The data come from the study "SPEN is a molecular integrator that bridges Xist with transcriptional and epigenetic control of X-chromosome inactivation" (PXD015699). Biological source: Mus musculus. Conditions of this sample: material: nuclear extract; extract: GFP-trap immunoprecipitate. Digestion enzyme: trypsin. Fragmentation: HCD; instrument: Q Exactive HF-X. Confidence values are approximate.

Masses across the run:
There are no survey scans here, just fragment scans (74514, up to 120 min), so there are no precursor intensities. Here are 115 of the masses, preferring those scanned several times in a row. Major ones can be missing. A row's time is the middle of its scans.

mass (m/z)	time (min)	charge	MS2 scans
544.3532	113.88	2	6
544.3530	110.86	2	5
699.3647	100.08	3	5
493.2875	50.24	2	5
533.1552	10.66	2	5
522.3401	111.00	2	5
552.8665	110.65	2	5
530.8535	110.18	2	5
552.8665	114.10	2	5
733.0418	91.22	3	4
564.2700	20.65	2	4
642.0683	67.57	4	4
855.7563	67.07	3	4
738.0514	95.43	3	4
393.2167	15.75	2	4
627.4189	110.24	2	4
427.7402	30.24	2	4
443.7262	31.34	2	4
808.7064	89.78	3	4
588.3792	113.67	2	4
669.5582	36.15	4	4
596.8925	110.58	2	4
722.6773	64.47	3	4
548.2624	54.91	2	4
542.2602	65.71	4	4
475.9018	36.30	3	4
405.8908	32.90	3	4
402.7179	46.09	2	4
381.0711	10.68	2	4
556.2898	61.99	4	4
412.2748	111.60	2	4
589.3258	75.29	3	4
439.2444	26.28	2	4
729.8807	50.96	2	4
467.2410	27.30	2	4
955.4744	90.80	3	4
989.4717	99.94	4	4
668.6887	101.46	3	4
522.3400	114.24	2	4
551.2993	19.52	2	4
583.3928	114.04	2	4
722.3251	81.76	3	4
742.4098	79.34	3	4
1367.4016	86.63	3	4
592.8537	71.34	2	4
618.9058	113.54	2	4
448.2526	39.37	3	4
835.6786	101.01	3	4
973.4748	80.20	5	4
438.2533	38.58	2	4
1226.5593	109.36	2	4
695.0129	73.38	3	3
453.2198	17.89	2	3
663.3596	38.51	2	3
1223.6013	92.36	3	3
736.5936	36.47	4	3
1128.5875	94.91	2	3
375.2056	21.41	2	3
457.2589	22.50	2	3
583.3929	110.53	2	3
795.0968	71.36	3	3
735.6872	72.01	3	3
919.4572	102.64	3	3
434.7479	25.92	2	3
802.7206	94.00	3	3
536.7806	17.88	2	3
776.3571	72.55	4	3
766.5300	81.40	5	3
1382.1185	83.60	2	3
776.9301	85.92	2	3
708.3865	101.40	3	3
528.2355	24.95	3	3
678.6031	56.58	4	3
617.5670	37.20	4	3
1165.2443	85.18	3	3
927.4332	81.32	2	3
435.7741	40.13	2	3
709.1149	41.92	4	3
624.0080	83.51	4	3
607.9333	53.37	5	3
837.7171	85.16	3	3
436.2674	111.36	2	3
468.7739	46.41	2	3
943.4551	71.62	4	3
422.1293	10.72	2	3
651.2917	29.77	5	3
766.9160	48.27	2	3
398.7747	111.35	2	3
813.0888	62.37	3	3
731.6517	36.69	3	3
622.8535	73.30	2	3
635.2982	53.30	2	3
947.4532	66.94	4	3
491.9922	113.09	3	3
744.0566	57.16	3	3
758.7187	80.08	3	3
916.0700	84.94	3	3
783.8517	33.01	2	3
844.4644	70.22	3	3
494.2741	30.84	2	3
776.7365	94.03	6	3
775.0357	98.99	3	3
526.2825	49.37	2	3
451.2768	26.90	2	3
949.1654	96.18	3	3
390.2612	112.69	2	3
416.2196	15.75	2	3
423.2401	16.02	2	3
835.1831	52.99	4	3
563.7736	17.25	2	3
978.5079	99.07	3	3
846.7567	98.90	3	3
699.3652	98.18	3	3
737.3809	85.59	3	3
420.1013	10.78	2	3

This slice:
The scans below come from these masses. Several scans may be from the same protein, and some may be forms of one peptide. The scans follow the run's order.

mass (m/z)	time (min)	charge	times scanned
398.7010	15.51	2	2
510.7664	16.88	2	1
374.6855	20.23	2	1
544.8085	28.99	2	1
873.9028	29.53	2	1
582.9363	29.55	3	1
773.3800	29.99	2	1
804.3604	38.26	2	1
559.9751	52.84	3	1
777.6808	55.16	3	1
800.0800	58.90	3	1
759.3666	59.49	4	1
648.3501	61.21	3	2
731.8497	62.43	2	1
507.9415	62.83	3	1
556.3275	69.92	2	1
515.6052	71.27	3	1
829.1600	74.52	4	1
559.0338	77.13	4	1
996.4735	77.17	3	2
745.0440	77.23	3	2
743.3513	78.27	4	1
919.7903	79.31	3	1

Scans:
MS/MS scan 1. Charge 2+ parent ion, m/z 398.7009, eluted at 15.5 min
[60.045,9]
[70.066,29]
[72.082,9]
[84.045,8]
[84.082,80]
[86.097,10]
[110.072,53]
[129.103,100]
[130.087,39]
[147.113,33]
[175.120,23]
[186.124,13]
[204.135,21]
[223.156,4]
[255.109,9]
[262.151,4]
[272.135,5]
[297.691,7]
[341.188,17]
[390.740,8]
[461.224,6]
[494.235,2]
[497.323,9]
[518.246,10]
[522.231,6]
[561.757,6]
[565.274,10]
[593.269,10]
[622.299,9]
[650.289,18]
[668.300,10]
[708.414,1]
Fragment ions: 129.103 = y(1)-H2O, 84.082 = imm K-NH3, 130.087 = y(1)-NH3, 147.113 = y(1), 204.135 = y(2), 650.289 = b(6), 341.188 = y(6)²⁺, 186.124 = y(2)-H2O, 565.274 = a(5), 593.269 = b(5), 60.045 = imm S, 255.109 = b(2)-NH3, 622.299 = a(6), 522.231 = b(4), 272.135 = b(2), 494.235 = a(4)
Top hit: DRYSAGK
Confidence in the match: almost certain
Source protein: Probable ATP-dependent RNA helicase DDX5 (Ddx5, Q61656)

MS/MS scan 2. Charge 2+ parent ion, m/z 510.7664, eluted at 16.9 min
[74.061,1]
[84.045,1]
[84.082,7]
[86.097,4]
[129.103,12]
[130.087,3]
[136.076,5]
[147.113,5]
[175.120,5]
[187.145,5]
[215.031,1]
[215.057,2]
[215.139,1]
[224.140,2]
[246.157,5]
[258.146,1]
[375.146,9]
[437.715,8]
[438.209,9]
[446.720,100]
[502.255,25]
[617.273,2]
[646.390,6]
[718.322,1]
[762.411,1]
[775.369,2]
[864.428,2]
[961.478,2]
Fragment ions: 502.255 = p-NH3²⁺, 129.103 = y(1)-H2O, 375.146 = b(3), 437.715 = b(7)²⁺, 84.082 = imm K-NH3, 646.390 = y(5), 147.113 = y(1), 86.097 = imm L/I, 130.087 = y(1)-NH3, 864.428 = y(7), 617.273 = b(5), 74.061 = imm T, 718.322 = b(6), 84.045 = imm E-H2O
Top hit: RCDELTRK
Confidence in the match: almost certain
Source protein: Probable ATP-dependent RNA helicase DDX5 (Ddx5, Q61656)

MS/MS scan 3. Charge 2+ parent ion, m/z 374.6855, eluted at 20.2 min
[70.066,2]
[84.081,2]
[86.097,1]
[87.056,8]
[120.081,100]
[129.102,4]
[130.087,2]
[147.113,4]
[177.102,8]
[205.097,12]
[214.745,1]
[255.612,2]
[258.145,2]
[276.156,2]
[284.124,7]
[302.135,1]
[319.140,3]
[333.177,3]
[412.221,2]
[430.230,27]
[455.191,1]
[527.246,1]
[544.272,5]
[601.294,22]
Fragment ions: 120.081 = imm F, 430.230 = y(4), 601.294 = y(6), 205.097 = b(2), 177.102 = a(2), 87.056 = imm N, 284.124 = PGE internal, 544.272 = y(5), 147.113 = y(1), 129.102 = y(1)-H2O, 333.177 = y(3), 319.140 = b(3), 84.081 = imm K-NH3, 130.087 = y(1)-NH3, 258.145 = y(2)-H2O, 412.221 = y(4)-H2O, 276.156 = y(2), 70.066 = imm P, 527.246 = y(5)-NH3
Top hit: FGNPGEK
Confidence in the match: almost certain
Source protein: Probable ATP-dependent RNA helicase DDX5 (Ddx5, Q61656)

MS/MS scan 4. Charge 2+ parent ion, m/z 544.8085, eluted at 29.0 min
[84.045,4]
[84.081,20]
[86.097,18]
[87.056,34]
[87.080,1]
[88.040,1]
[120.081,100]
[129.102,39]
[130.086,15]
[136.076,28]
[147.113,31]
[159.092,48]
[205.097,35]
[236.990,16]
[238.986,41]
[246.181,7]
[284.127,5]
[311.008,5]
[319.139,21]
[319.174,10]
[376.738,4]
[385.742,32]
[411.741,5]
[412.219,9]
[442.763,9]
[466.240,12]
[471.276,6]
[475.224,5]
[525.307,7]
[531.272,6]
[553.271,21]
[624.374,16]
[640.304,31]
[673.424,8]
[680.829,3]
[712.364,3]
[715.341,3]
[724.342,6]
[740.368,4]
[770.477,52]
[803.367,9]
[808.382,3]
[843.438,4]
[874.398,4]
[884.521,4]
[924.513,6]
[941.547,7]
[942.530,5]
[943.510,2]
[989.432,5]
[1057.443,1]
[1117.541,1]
Relative to scan 3, the neutral mass is about 340.25 Da heavier. Recurring here: scan 3's b(2), b(3) and y(1). Moved by the same mass: that scan's y(3) to 673.424 (y(6) here), y(4) to 770.477 (y(7) here), y(5) to 884.521 (y(8) here), y(6) to 941.547 (y(9) here).
Fragment ions: 120.081 = imm F, 770.477 = y(7), 129.102 = y(1)-H2O, 205.097 = b(2), 87.056 = imm N, 385.742 = y(7)²⁺, 147.113 = y(1), 319.139 = b(3), 84.081 = imm K-NH3, 86.097 = imm L/I, 624.374 = PGEKLV internal, 130.086 = y(1)-NH3, 442.763 = y(8)²⁺, 412.219 = PGEK internal, 673.424 = y(6), 525.307 = PGEKL internal, 941.547 = y(9), 246.181 = y(2), 471.276 = y(9)²⁺, 924.513 = y(9)-NH3, 884.521 = y(8), 843.438 = b(8), 84.045 = imm E-H2O, 376.738 = y(7)-H2O²⁺
Top hit: FGNPGEKLVK
Confidence in the match: almost certain
Source protein: Probable ATP-dependent RNA helicase DDX5 (Ddx5, Q61656)

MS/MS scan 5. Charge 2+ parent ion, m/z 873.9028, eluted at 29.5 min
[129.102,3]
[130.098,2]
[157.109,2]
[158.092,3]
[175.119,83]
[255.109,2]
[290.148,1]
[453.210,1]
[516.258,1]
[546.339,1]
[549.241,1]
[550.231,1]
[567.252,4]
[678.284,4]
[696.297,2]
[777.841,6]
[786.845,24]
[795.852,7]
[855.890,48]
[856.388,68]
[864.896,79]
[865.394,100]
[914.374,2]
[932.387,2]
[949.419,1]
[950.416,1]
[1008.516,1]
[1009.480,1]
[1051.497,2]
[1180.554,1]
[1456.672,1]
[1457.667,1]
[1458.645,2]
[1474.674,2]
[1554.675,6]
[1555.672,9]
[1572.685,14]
Fragment ions: 865.394 = p-NH3²⁺, 175.119 = y(1), 864.896 = p-H2O²⁺, 786.845 = b(13)²⁺, 1572.685 = b(13), 1555.672 = b(13)-NH3, 1554.675 = b(13)-H2O, 777.841 = b(13)-H2O²⁺, 678.284 = y(5)-H2O, 567.252 = y(4), 158.092 = y(1)-NH3, 1051.497 = b(9), 157.109 = y(1)-H2O, 696.297 = y(5), 1457.667 = b(12), 290.148 = y(2), 550.231 = y(4)-NH3, 549.241 = y(4)-H2O, 1180.554 = b(10), 949.419 = y(7)-H2O, 453.210 = y(3)
Top hit: GGFNTFRDRENYDR
Confidence in the match: highly likely
Source protein: Probable ATP-dependent RNA helicase DDX5 (Ddx5, Q61656)

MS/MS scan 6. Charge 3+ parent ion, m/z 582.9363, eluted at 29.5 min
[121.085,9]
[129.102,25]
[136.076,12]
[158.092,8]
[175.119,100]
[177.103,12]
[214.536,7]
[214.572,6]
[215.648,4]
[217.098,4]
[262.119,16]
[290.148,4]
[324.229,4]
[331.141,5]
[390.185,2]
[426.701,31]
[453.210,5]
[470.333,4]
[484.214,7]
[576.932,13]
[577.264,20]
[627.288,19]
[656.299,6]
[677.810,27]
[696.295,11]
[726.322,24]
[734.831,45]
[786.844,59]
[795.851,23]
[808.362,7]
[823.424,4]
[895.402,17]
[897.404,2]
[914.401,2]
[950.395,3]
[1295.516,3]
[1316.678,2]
The same neutral mass as scan 5, at another charge and at about the same time. Shared peaks include that scan's b(13)²⁺, y(1), y(2), y(3) and y(5).
Fragment ions: 175.119 = y(1), 786.844 = b(13)²⁺, 734.831 = y(11)-NH3²⁺, 426.701 = y(6)²⁺, 677.810 = y(10)-NH3²⁺, 577.264 = p-NH3³⁺, 627.288 = y(9)-NH3²⁺, 895.402 = b(8), 262.119 = b(3), 576.932 = p-H2O³⁺, 136.076 = imm Y, 696.295 = y(5), 158.092 = y(1)-NH3, 808.362 = y(12)-NH3²⁺, 484.214 = y(7)²⁺, 453.210 = y(3), 290.148 = y(2), 950.395 = y(7)-NH3
Top hit: GGFNTFRDRENYDR
Confidence in the match: almost certain
Source protein: Probable ATP-dependent RNA helicase DDX5 (Ddx5, Q61656)

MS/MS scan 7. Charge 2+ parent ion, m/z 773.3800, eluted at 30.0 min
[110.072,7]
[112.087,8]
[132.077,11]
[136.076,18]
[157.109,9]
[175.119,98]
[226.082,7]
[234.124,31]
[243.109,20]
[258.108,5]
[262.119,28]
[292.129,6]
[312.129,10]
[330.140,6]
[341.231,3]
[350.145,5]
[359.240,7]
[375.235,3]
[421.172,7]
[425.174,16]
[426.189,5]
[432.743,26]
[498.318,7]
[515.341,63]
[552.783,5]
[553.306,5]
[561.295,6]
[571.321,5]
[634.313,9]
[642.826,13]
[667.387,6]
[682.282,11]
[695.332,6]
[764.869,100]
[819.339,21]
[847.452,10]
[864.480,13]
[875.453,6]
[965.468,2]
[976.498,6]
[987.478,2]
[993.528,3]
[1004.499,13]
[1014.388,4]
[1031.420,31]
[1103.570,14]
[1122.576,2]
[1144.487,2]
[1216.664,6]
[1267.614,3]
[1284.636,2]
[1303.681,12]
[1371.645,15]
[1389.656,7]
Fragment ions: 764.869 = p-NH3²⁺, 175.119 = y(1), 515.341 = y(4), 234.124 = a(2), 1031.420 = b(8), 262.119 = b(2), 432.743 = y(7)²⁺, 819.339 = b(6), 136.076 = imm Y, 1371.645 = b(11), 1103.570 = y(9)-H2O, 642.826 = y(10)²⁺, 864.480 = y(7), 682.282 = b(5), 847.452 = y(7)-NH3, 157.109 = y(1)-H2O, 634.313 = y(10)-NH3²⁺, 112.087 = imm R-NH3, 110.072 = imm H, 498.318 = y(4)-NH3, 421.172 = YQE internal, 976.498 = y(8)-NH3, 292.129 = YQ internal, 561.295 = y(9)²⁺, 350.145 = HPD internal, 553.306 = PDLAR internal, 258.108 = QE internal, 552.783 = y(9)-NH3²⁺, 1014.388 = b(8)-NH3, 993.528 = y(8), 1267.614 = y(10)-NH3, 341.231 = LAR internal, 1284.636 = y(10)
Top hit: NFYQEHPDLARR
Confidence in the match: almost certain
Source protein: Probable ATP-dependent RNA helicase DDX5 (Ddx5, Q61656)
Probable co-eluting peptide: NQSLVEENEKLSR (2+, m/z 773.40): 243.109 = b(2), 330.140 = b(3), 375.235 = y(3), 875.453 = y(7), 1004.499 = y(8), 1303.681 = y(11)

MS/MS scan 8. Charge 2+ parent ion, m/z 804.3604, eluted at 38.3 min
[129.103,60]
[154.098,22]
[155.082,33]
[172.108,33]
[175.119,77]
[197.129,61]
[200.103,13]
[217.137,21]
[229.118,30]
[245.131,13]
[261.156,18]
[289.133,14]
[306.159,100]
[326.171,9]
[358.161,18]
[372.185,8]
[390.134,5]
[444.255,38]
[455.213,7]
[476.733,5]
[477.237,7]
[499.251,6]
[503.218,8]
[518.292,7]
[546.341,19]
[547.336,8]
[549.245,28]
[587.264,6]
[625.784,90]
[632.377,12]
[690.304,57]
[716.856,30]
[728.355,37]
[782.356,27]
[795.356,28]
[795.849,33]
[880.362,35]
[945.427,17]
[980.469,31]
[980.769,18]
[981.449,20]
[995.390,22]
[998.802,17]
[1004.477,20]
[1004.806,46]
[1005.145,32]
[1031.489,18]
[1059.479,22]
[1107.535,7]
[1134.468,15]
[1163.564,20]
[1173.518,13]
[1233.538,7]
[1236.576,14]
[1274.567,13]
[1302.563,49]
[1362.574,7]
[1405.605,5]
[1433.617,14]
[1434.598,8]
Fragment ions: 306.159 = y(2), 625.784 = y(10)²⁺, 175.119 = y(1), 690.304 = y(11)²⁺, 1302.563 = b(11), 728.355 = b(6), 880.362 = y(7), 795.849 = p-NH3²⁺, 229.118 = b(2), 549.245 = y(4), 795.356 = p-H2O²⁺, 1059.479 = b(9), 995.390 = y(8), 358.161 = b(3), 1031.489 = a(9), 1134.468 = y(9)-NH3, 289.133 = y(2)-NH3, 1274.567 = a(11), 1173.518 = b(10), 1362.574 = y(11)-NH3, 1233.538 = y(10)-NH3, 587.264 = b(10)²⁺
Top hit: VEEVRDAMENEMR
Confidence in the match: almost certain
Source protein: MICOS complex subunit Mic60 (Immt, Q8CAQ8)

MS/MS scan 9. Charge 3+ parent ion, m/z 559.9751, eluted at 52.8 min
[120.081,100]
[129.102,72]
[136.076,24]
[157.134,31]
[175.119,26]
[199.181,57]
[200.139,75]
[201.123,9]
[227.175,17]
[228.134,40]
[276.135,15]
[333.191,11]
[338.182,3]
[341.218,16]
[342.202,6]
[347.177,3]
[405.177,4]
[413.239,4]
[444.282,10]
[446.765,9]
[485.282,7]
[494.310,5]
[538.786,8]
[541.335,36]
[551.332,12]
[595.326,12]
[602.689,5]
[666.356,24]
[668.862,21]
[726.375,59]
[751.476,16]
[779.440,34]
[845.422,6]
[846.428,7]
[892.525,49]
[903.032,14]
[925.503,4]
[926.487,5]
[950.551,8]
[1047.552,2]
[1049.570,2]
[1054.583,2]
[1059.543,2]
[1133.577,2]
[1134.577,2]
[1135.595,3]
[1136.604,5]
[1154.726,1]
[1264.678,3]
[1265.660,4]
Fragment ions: 120.081 = imm F, 726.375 = y(12)²⁺, 199.181 = a(2), 175.119 = y(1), 668.862 = y(11)²⁺, 227.175 = b(2), 595.326 = y(10)²⁺, 538.786 = y(9)²⁺, 485.282 = TNLR internal, 342.202 = b(3), 1059.543 = y(9)-NH3
Top hit: LIDFLECGKTNLRR
Confidence in the match: highly likely
Source protein: Probable ATP-dependent RNA helicase DDX5 (Ddx5, Q61656)
Probable co-eluting peptide: FQESTSEGKPPLEDVFKKPLPPTVK (5+, m/z 560.51): 276.135 = b(2), 405.177 = b(3), 444.282 = y(4), 541.335 = y(5), 751.476 = y(7), 1154.726 = y(10)

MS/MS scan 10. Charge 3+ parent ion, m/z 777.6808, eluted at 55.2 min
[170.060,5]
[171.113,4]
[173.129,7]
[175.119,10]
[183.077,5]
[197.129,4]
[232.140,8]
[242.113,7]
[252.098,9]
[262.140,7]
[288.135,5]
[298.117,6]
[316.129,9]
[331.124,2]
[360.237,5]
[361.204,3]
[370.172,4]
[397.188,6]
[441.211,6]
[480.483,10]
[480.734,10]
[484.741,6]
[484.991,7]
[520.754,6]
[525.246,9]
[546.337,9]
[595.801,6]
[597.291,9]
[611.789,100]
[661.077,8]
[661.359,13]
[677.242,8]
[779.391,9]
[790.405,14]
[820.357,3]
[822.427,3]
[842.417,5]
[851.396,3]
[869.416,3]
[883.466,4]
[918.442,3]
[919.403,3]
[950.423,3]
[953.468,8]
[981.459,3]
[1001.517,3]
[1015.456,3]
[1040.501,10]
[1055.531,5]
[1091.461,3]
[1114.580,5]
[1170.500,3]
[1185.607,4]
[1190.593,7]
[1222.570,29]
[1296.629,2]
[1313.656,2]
Fragment ions: -
Top hit: not identified

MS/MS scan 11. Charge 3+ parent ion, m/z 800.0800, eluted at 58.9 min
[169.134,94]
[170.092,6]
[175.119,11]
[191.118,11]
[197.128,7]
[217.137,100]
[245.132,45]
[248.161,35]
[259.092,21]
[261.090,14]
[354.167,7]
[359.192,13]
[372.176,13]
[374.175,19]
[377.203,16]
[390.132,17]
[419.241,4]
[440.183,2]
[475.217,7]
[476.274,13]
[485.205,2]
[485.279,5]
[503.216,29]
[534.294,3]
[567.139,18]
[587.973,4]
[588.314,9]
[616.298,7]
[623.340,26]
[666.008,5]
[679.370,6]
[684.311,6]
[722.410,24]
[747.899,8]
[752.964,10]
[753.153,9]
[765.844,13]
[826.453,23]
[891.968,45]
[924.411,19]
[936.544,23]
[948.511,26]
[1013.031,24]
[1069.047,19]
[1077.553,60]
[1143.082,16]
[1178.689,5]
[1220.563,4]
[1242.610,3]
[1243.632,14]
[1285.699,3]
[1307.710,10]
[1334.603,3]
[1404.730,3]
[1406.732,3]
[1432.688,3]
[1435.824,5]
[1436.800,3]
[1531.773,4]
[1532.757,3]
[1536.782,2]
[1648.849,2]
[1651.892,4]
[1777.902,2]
Fragment ions: 217.137 = a(2), 1077.553 = y(18)²⁺, 245.132 = b(2), 891.968 = y(15)²⁺, 248.161 = y(2), 503.216 = b(4), 948.511 = y(16)²⁺, 623.340 = y(5), 1013.031 = y(17)²⁺, 722.410 = y(6), 936.544 = y(8), 826.453 = y(14)²⁺, 259.092 = EE internal, 1069.047 = y(18)-NH3²⁺, 374.175 = b(3), 390.132 = MEE internal, 1143.082 = y(19)²⁺, 377.203 = y(3), 261.090 = ME internal, 372.176 = EEI internal, 476.274 = y(4), 359.192 = y(3)-H2O, 1307.710 = y(11), 354.167 = EEI-H2O internal, 616.298 = b(5), 1435.824 = y(12), 1178.689 = y(10), 1651.892 = y(14), 1220.563 = b(10), 1334.603 = b(11), 485.205 = b(4)-H2O
Top hit: LMEEIMSEKENKTIVFVETK
Confidence in the match: almost certain
Source protein: Probable ATP-dependent RNA helicase DDX5 (Ddx5, Q61656)

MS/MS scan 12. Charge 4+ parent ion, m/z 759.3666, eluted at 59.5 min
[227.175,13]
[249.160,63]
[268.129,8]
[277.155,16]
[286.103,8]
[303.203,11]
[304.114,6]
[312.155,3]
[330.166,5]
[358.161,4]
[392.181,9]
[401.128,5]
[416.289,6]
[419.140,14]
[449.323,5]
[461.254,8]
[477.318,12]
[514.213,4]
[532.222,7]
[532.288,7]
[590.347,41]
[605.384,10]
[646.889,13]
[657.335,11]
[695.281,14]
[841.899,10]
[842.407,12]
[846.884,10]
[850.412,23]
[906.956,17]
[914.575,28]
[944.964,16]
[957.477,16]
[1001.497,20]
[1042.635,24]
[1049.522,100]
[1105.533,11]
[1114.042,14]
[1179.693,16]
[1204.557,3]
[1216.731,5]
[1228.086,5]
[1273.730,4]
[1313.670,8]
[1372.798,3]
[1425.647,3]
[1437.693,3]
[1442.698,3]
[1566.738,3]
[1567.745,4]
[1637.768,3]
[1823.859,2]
Fragment ions: 1049.522 = y(17)²⁺, 249.160 = a(2), 850.412 = y(13)²⁺, 906.956 = y(14)²⁺, 277.155 = b(2), 957.477 = y(15)²⁺, 695.281 = b(6), 1114.042 = y(18)²⁺, 419.140 = DSTD internal, 842.407 = y(13)-NH3²⁺+i, 1105.533 = y(18)-NH3²⁺, 657.335 = y(10)²⁺, 841.899 = y(13)-NH3²⁺, 392.181 = b(3), 286.103 = DST-H2O internal, 1313.670 = y(10), 461.254 = y(3), 532.288 = y(4), 304.114 = DST internal, 330.166 = TDL internal, 1228.086 = y(20)²⁺, 358.161 = DLE internal, 312.155 = TDL-H2O internal
Top hit: YIDSTDLEPSTLQEEPVRYHEAWQK
Confidence in the match: almost certain
Source protein: CTP synthase 1 (Ctps1, P70698)

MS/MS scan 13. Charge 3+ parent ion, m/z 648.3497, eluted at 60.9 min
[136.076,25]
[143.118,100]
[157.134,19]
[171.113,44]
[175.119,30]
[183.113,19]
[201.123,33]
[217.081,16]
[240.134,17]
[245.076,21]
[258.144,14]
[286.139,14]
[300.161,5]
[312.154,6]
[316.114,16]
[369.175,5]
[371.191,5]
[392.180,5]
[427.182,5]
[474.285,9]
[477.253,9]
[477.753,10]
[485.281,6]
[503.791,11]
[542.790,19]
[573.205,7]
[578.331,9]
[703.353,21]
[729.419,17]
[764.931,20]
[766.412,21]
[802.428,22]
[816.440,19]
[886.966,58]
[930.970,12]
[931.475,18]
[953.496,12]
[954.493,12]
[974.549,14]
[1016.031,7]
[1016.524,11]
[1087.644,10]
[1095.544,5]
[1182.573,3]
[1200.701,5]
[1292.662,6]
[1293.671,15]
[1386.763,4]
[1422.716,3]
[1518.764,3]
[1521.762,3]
Fragment ions: 143.118 = a(2), 886.966 = y(16)²⁺, 171.113 = b(2), 764.931 = y(14)²⁺, 729.419 = y(13)²⁺, 316.114 = DEA internal, 974.549 = y(8), 258.144 = a(3), 286.139 = b(3), 1087.644 = y(9), 371.191 = ADAL internal
Top hit: AVDEAADALLKAKEELEK
Confidence in the match: highly likely
Source protein: MICOS complex subunit Mic60 (Immt, Q8CAQ8)
Probable co-eluting peptide: KEYVEPELHINDLWR (3+, m/z 647.67): 175.119 = y(1), 474.285 = y(3), 703.353 = y(5), 816.440 = y(6), 953.496 = y(7)

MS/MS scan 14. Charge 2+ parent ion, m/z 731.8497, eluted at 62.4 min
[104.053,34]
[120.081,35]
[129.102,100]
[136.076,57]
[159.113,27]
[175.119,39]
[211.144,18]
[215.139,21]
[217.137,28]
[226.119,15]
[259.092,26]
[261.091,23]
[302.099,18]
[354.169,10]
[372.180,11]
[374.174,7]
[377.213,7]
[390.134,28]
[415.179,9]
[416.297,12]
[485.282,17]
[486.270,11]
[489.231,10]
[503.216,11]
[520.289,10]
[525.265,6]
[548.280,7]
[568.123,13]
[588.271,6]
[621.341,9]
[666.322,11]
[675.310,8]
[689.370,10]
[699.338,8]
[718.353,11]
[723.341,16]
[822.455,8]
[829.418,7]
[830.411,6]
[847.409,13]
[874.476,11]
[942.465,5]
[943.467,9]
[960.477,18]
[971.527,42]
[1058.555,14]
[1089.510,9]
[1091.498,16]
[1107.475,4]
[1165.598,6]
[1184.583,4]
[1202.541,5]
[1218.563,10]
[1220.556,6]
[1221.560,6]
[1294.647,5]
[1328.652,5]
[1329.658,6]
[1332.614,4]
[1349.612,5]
Fragment ions: -
Top hit: no reliable match

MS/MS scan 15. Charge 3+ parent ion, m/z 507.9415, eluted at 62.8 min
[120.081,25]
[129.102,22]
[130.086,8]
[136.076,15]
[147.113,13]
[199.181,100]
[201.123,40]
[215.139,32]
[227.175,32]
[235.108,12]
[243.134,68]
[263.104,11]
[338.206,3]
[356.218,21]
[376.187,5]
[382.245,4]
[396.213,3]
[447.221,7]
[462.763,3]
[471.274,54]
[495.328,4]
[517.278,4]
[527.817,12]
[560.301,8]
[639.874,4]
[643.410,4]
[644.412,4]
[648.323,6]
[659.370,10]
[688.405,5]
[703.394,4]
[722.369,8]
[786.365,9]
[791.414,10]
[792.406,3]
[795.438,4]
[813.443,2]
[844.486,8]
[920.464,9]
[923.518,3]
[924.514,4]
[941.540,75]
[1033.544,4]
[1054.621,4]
Relative to scan 9, the neutral mass is about 156.10 Da lighter. The peaks in common include scan 9's b(2). Shifted by that mass, divided by the ion's charge: that scan's y(10)²⁺ to 517.278 (y(9)²⁺ here), y(12)²⁺ to 648.323 (y(11)²⁺ here).
Fragment ions: 199.181 = a(2), 227.175 = b(2), 120.081 = imm F, 791.414 = y(7), 920.464 = y(8), 648.323 = y(11)²⁺, 376.187 = IDF internal, 688.405 = y(6), 517.278 = y(9)²⁺, 1033.544 = y(9), 396.213 = y(7)²⁺
Top hit: LIDFLECGKTNLR
Confidence in the match: highly likely
Source protein: Probable ATP-dependent RNA helicase DDX5 (Ddx5, Q61656)
Probable co-eluting peptide: LLELLPGKVLNGEK (3+, m/z 508.31): 147.113 = y(1), 356.218 = b(3), 447.221 = y(4), 560.301 = y(5), 659.370 = y(6), 844.486 = y(8), 941.540 = y(9), 1054.621 = y(10)

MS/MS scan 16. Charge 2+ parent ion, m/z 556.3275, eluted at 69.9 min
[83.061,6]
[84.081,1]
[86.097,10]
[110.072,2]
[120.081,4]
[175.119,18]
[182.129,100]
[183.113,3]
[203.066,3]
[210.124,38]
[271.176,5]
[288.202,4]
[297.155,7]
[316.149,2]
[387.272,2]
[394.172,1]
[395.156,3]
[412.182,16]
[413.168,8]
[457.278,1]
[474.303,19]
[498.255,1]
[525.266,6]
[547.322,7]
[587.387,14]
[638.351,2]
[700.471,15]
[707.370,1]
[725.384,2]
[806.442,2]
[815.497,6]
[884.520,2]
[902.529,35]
Fragment ions: -
Top hit: no confident match

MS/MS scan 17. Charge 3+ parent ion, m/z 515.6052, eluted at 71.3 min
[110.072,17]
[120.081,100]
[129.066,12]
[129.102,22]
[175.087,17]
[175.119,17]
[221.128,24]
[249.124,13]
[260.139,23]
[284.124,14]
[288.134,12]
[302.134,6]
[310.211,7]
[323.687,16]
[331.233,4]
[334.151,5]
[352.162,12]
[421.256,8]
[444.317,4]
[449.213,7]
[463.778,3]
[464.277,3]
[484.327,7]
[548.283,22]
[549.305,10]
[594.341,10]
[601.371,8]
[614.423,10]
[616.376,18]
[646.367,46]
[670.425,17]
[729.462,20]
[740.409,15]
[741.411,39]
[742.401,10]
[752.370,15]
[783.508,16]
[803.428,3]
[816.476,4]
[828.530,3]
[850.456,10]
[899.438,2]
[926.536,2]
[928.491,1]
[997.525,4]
Fragment ions: 120.081 = imm F, 646.367 = y(5), 548.283 = b(5), 175.119 = y(1), 110.072 = imm H, 323.687 = y(5)²⁺, 752.370 = b(7), 352.162 = b(3), 850.456 = y(7), 421.256 = y(3), 449.213 = b(4), 334.151 = b(3)-H2O, 997.525 = y(8), 899.438 = b(8)
Top hit: HVDPVFGFPQFVR
Confidence in the match: almost certain
Source protein: Ribonuclease H2 subunit A (Rnaseh2a, Q9CWY8)

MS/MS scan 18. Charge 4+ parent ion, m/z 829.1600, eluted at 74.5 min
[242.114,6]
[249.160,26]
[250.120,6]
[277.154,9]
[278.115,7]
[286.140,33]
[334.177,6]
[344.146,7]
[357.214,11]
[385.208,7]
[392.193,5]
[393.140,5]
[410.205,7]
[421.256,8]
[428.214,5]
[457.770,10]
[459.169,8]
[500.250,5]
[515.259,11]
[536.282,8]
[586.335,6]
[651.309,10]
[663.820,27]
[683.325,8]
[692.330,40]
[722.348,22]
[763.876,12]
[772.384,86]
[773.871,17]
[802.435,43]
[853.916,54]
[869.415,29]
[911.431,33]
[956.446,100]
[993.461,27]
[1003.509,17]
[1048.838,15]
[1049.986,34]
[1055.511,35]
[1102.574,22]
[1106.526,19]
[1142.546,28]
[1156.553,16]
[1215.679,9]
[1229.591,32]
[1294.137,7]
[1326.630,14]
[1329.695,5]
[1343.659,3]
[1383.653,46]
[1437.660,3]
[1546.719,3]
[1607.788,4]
Fragment ions: 772.384 = y(13)²⁺, 853.916 = y(14)²⁺, 1049.986 = y(17)²⁺, 911.431 = y(15)²⁺, 286.140 = b(3), 1229.591 = y(20)²⁺, 1102.574 = b(10), 1106.526 = y(18)²⁺, 1003.509 = b(9), 763.876 = y(13)-NH3²⁺, 357.214 = a(4), 515.259 = y(13)³⁺, 457.770 = y(7)²⁺, 459.169 = DVED internal, 385.208 = b(4), 344.146 = DVE internal, 1329.695 = b(12), 393.140 = NYD internal, 1607.788 = b(14)
Top hit: GLDVEDVKFVINYDYPNSSEDYIHRIGR
Confidence in the match: highly likely
Source protein: Probable ATP-dependent RNA helicase DDX5 (Ddx5, Q61656)

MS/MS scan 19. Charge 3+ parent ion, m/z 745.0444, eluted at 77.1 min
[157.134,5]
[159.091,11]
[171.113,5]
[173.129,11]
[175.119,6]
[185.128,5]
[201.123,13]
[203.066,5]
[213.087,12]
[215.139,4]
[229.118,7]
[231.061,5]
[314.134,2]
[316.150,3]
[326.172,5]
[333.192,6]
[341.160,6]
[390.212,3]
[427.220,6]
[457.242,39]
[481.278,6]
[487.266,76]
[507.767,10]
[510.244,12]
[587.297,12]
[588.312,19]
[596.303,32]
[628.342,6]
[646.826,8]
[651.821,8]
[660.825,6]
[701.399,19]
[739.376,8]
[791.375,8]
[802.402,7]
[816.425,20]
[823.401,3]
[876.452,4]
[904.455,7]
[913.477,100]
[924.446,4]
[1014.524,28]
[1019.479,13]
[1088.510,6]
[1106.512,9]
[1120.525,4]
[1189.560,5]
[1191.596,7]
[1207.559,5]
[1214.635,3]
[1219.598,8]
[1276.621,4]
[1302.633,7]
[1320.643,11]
Fragment ions: 913.477 = y(8), 487.266 = y(4), 457.242 = y(8)²⁺, 1014.524 = y(9), 816.425 = y(7), 588.312 = y(5), 701.399 = y(6), 1019.479 = b(8), 201.123 = SI internal, 213.087 = PD internal, 510.244 = b(8)²⁺, 1320.643 = b(11), 159.091 = imm W, 173.129 = SI-CO internal, 507.767 = y(9)²⁺, 1106.512 = b(9), 651.821 = b(11)-H2O²⁺, 791.375 = b(6), 1219.598 = b(10), 1302.633 = b(11)-H2O, 1191.596 = a(10), 904.455 = b(7), 229.118 = LD internal, 341.160 = PGW internal, 427.220 = ITPD internal, 333.192 = y(2), 1088.510 = b(9)-H2O, 660.825 = b(11)²⁺, 203.066 = a(2), 326.172 = PDI internal, 231.061 = b(2), 215.139 = IT internal, 876.452 = a(7), 823.401 = b(14)²⁺, 390.212 = y(3), 1214.635 = y(11), 316.150 = LDS internal, 314.134 = TPD internal
Top hit: DDFRKELDSITPDITPGWK
Confidence in the match: almost certain
Source protein: MICOS complex subunit Mic60 (Immt, Q8CAQ8)

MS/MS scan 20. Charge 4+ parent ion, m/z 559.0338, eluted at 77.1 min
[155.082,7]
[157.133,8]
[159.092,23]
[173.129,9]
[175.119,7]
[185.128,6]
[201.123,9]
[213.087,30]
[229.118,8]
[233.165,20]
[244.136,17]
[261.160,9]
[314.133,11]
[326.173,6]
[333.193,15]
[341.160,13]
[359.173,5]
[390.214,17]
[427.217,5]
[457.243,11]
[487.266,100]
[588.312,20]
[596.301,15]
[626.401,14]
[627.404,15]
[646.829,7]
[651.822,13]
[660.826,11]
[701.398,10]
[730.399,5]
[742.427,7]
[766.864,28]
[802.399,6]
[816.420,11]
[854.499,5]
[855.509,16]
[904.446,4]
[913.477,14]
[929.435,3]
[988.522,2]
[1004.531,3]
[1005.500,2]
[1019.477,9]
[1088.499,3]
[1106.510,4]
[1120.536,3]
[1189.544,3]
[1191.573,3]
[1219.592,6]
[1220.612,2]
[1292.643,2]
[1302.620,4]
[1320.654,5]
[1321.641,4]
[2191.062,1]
Same neutral mass as scan 19, at another charge and at about the same time. Recurring here: scan 19's y(2), y(3), y(4), y(5), y(6), y(7), y(8) and y(8)²⁺.
Fragment ions: 487.266 = y(4), 213.087 = PD internal, 766.864 = b(13)²⁺, 159.092 = imm W, 588.312 = y(5), 244.136 = y(4)²⁺, 390.214 = y(3), 333.193 = y(2), 913.477 = y(8), 341.160 = PGW internal, 651.822 = b(11)-H2O²⁺, 660.826 = b(11)²⁺, 457.243 = y(8)²⁺, 816.420 = y(7), 314.133 = TPD internal, 701.398 = y(6), 173.129 = SI-CO internal, 201.123 = SI internal, 1019.477 = b(8), 229.118 = LD internal, 155.082 = PG internal, 1219.592 = b(10), 326.173 = PDI internal, 1320.654 = b(11), 427.217 = ITPD internal, 904.446 = b(7), 1302.620 = b(11)-H2O, 1106.510 = b(9), 1088.499 = b(9)-H2O, 1292.643 = a(11)
Top hit: DDFRKELDSITPDITPGWK
Confidence in the match: almost certain
Source protein: MICOS complex subunit Mic60 (Immt, Q8CAQ8)

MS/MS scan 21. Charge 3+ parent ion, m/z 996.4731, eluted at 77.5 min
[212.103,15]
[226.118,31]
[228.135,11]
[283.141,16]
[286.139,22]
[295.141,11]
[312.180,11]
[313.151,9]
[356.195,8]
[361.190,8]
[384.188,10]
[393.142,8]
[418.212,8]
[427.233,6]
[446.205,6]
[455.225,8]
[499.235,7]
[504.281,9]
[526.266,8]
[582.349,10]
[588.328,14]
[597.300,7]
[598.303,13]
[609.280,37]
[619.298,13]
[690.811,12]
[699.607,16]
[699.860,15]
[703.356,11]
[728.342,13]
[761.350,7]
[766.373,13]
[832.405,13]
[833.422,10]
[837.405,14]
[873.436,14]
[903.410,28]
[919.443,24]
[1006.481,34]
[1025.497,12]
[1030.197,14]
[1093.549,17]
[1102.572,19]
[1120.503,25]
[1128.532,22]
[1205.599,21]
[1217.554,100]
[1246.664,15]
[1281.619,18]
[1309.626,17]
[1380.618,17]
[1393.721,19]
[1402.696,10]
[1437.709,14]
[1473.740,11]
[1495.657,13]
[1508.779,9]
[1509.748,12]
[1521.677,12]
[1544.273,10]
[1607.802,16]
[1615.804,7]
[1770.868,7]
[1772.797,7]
Against scan 18, the neutral mass is about 326.21 Da lighter. The peaks in common include scan 18's b(3), b(10) and b(14). Shifted by that mass, divided by the ion's charge: scan 18's y(13)²⁺ to 609.280 (y(10)²⁺ here), y(14)²⁺ to 690.811 (y(11)²⁺ here).
Fragment ions: 1217.554 = y(10), 609.280 = y(10)²⁺, 1120.503 = y(9), 919.443 = y(7), 286.139 = b(3), 1102.572 = b(10), 1380.618 = y(11), 1607.802 = b(14), 588.328 = y(4), 832.405 = y(6), 1495.657 = y(12), 728.342 = b(7), 690.811 = y(11)²⁺, 703.356 = y(5), 312.180 = y(2), 393.142 = NYD internal, 1770.868 = b(15)
Top hit: GLDVEDVKFVINYDYPNSSEDYIHR
Confidence in the match: almost certain
Source protein: Probable ATP-dependent RNA helicase DDX5 (Ddx5, Q61656)

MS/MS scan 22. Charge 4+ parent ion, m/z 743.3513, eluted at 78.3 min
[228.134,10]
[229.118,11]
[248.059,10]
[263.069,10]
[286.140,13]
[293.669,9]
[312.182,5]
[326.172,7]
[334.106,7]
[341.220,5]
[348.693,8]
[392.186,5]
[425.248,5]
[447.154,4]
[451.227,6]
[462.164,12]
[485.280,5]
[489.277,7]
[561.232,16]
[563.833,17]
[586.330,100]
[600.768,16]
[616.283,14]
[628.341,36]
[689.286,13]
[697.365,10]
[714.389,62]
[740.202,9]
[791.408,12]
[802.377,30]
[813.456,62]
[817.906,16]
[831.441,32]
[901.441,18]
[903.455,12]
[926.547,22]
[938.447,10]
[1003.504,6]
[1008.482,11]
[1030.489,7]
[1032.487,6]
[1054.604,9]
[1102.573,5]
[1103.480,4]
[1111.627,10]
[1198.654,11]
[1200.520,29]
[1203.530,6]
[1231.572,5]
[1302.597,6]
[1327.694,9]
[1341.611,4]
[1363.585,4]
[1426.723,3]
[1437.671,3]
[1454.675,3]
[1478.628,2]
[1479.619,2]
Fragment ions: 1200.520 = y(10), 600.768 = y(10)²⁺, 286.140 = b(3), 1198.654 = b(11)-NH3, 1003.504 = b(9), 1102.573 = b(10), 312.182 = y(2), 1103.480 = y(9), 1363.585 = y(11), 1478.628 = y(12)
Top hit: GLDVEDVKFVINYDYPN(-nh3)SSEDYIHR
Confidence in the match: less likely
Source protein: Probable ATP-dependent RNA helicase DDX5 (Ddx5, Q61656), if the peptide is right

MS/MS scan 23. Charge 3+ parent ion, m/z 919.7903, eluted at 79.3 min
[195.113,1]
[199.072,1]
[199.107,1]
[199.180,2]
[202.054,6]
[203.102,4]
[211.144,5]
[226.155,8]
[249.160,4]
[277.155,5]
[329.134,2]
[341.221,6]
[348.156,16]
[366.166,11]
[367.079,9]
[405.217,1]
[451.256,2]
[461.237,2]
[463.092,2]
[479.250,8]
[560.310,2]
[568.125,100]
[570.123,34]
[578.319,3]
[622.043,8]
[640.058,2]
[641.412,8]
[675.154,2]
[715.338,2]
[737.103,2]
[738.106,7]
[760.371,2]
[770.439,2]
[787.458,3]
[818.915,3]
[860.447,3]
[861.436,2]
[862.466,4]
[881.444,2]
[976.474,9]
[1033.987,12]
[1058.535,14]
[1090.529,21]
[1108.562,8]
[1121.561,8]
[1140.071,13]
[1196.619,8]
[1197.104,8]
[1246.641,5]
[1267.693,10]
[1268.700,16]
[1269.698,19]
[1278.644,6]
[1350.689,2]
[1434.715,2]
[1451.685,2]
Fragment ions: 1090.529 = y(18)²⁺, 348.156 = b(3)-H2O, 1058.535 = y(18)-CH4SO²⁺, 1140.071 = y(19)²⁺, 1033.987 = y(17)²⁺, 366.166 = b(3), 976.474 = y(16)²⁺, 479.250 = b(4), 1196.619 = y(20)²⁺, 641.412 = y(5), 203.102 = b(2), 818.915 = y(13)²⁺, 578.319 = b(5), 461.237 = b(4)-H2O, 560.310 = b(5)-H2O, 451.256 = a(4)
Top hit: TTYLVLDEADRMLDM(ox)GFEPQIRK
Confidence in the match: highly likely
Also possible: TTYLVLDEADRM(ox)LDMGFEPQIRK, less likely
Source protein: Probable ATP-dependent RNA helicase DDX5 (Ddx5, Q61656)

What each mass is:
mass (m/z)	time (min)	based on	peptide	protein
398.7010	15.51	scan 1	DRYSAGK	Ddx5
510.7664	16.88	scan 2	RCDELTRK	Ddx5
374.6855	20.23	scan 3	FGNPGEK	Ddx5
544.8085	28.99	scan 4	FGNPGEKLVK	Ddx5
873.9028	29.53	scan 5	GGFNTFRDRENYDR	Ddx5
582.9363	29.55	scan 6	GGFNTFRDRENYDR	Ddx5
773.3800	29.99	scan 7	NFYQEHPDLARR	Ddx5
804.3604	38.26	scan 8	VEEVRDAMENEMR	Immt
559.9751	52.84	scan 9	LIDFLECGKTNLRR	Ddx5
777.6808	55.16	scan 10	unassigned	-
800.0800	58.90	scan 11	LMEEIMSEKENKTIVFVETK	Ddx5
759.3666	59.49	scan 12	YIDSTDLEPSTLQEEPVRYHEAWQK	Ctps1
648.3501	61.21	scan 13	AVDEAADALLKAKEELEK	Immt
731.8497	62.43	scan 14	unassigned	-
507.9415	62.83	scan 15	LIDFLECGKTNLR	Ddx5
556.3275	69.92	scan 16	unassigned	-
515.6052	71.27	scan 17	HVDPVFGFPQFVR	Rnaseh2a
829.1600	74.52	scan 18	GLDVEDVKFVINYDYPNSSEDYIHRIGR	Ddx5
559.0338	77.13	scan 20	DDFRKELDSITPDITPGWK	Immt
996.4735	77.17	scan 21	GLDVEDVKFVINYDYPNSSEDYIHR	Ddx5
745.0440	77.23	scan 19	DDFRKELDSITPDITPGWK	Immt
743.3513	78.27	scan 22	GLDVEDVKFVINYDYPN(-nh3)SSEDYIHR (only a guess)	Ddx5, if the peptide is right
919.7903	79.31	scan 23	TTYLVLDEADRMLDM(ox)GFEPQIRK (site uncertain)	Ddx5

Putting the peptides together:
- Scans 1, 2, 3, 4, 5, 6, 7, 9, 11, 15, 18, 21 and 23: 12 peptides of Probable ATP-dependent RNA helicase DDX5 (Ddx5, Q61656). These scans cover residues 34-43, 57-68, 228-264, 332-351, 353-360, 404-431, 495-501 and 503-516 of its 614 residues. Scan 22 may belong here too.
- Scans 8, 13, 19 and 20: 3 peptides of MICOS complex subunit Mic60 (Immt, Q8CAQ8). These scans cover residues 286-303, 366-384 and 467-479 of its 757 residues.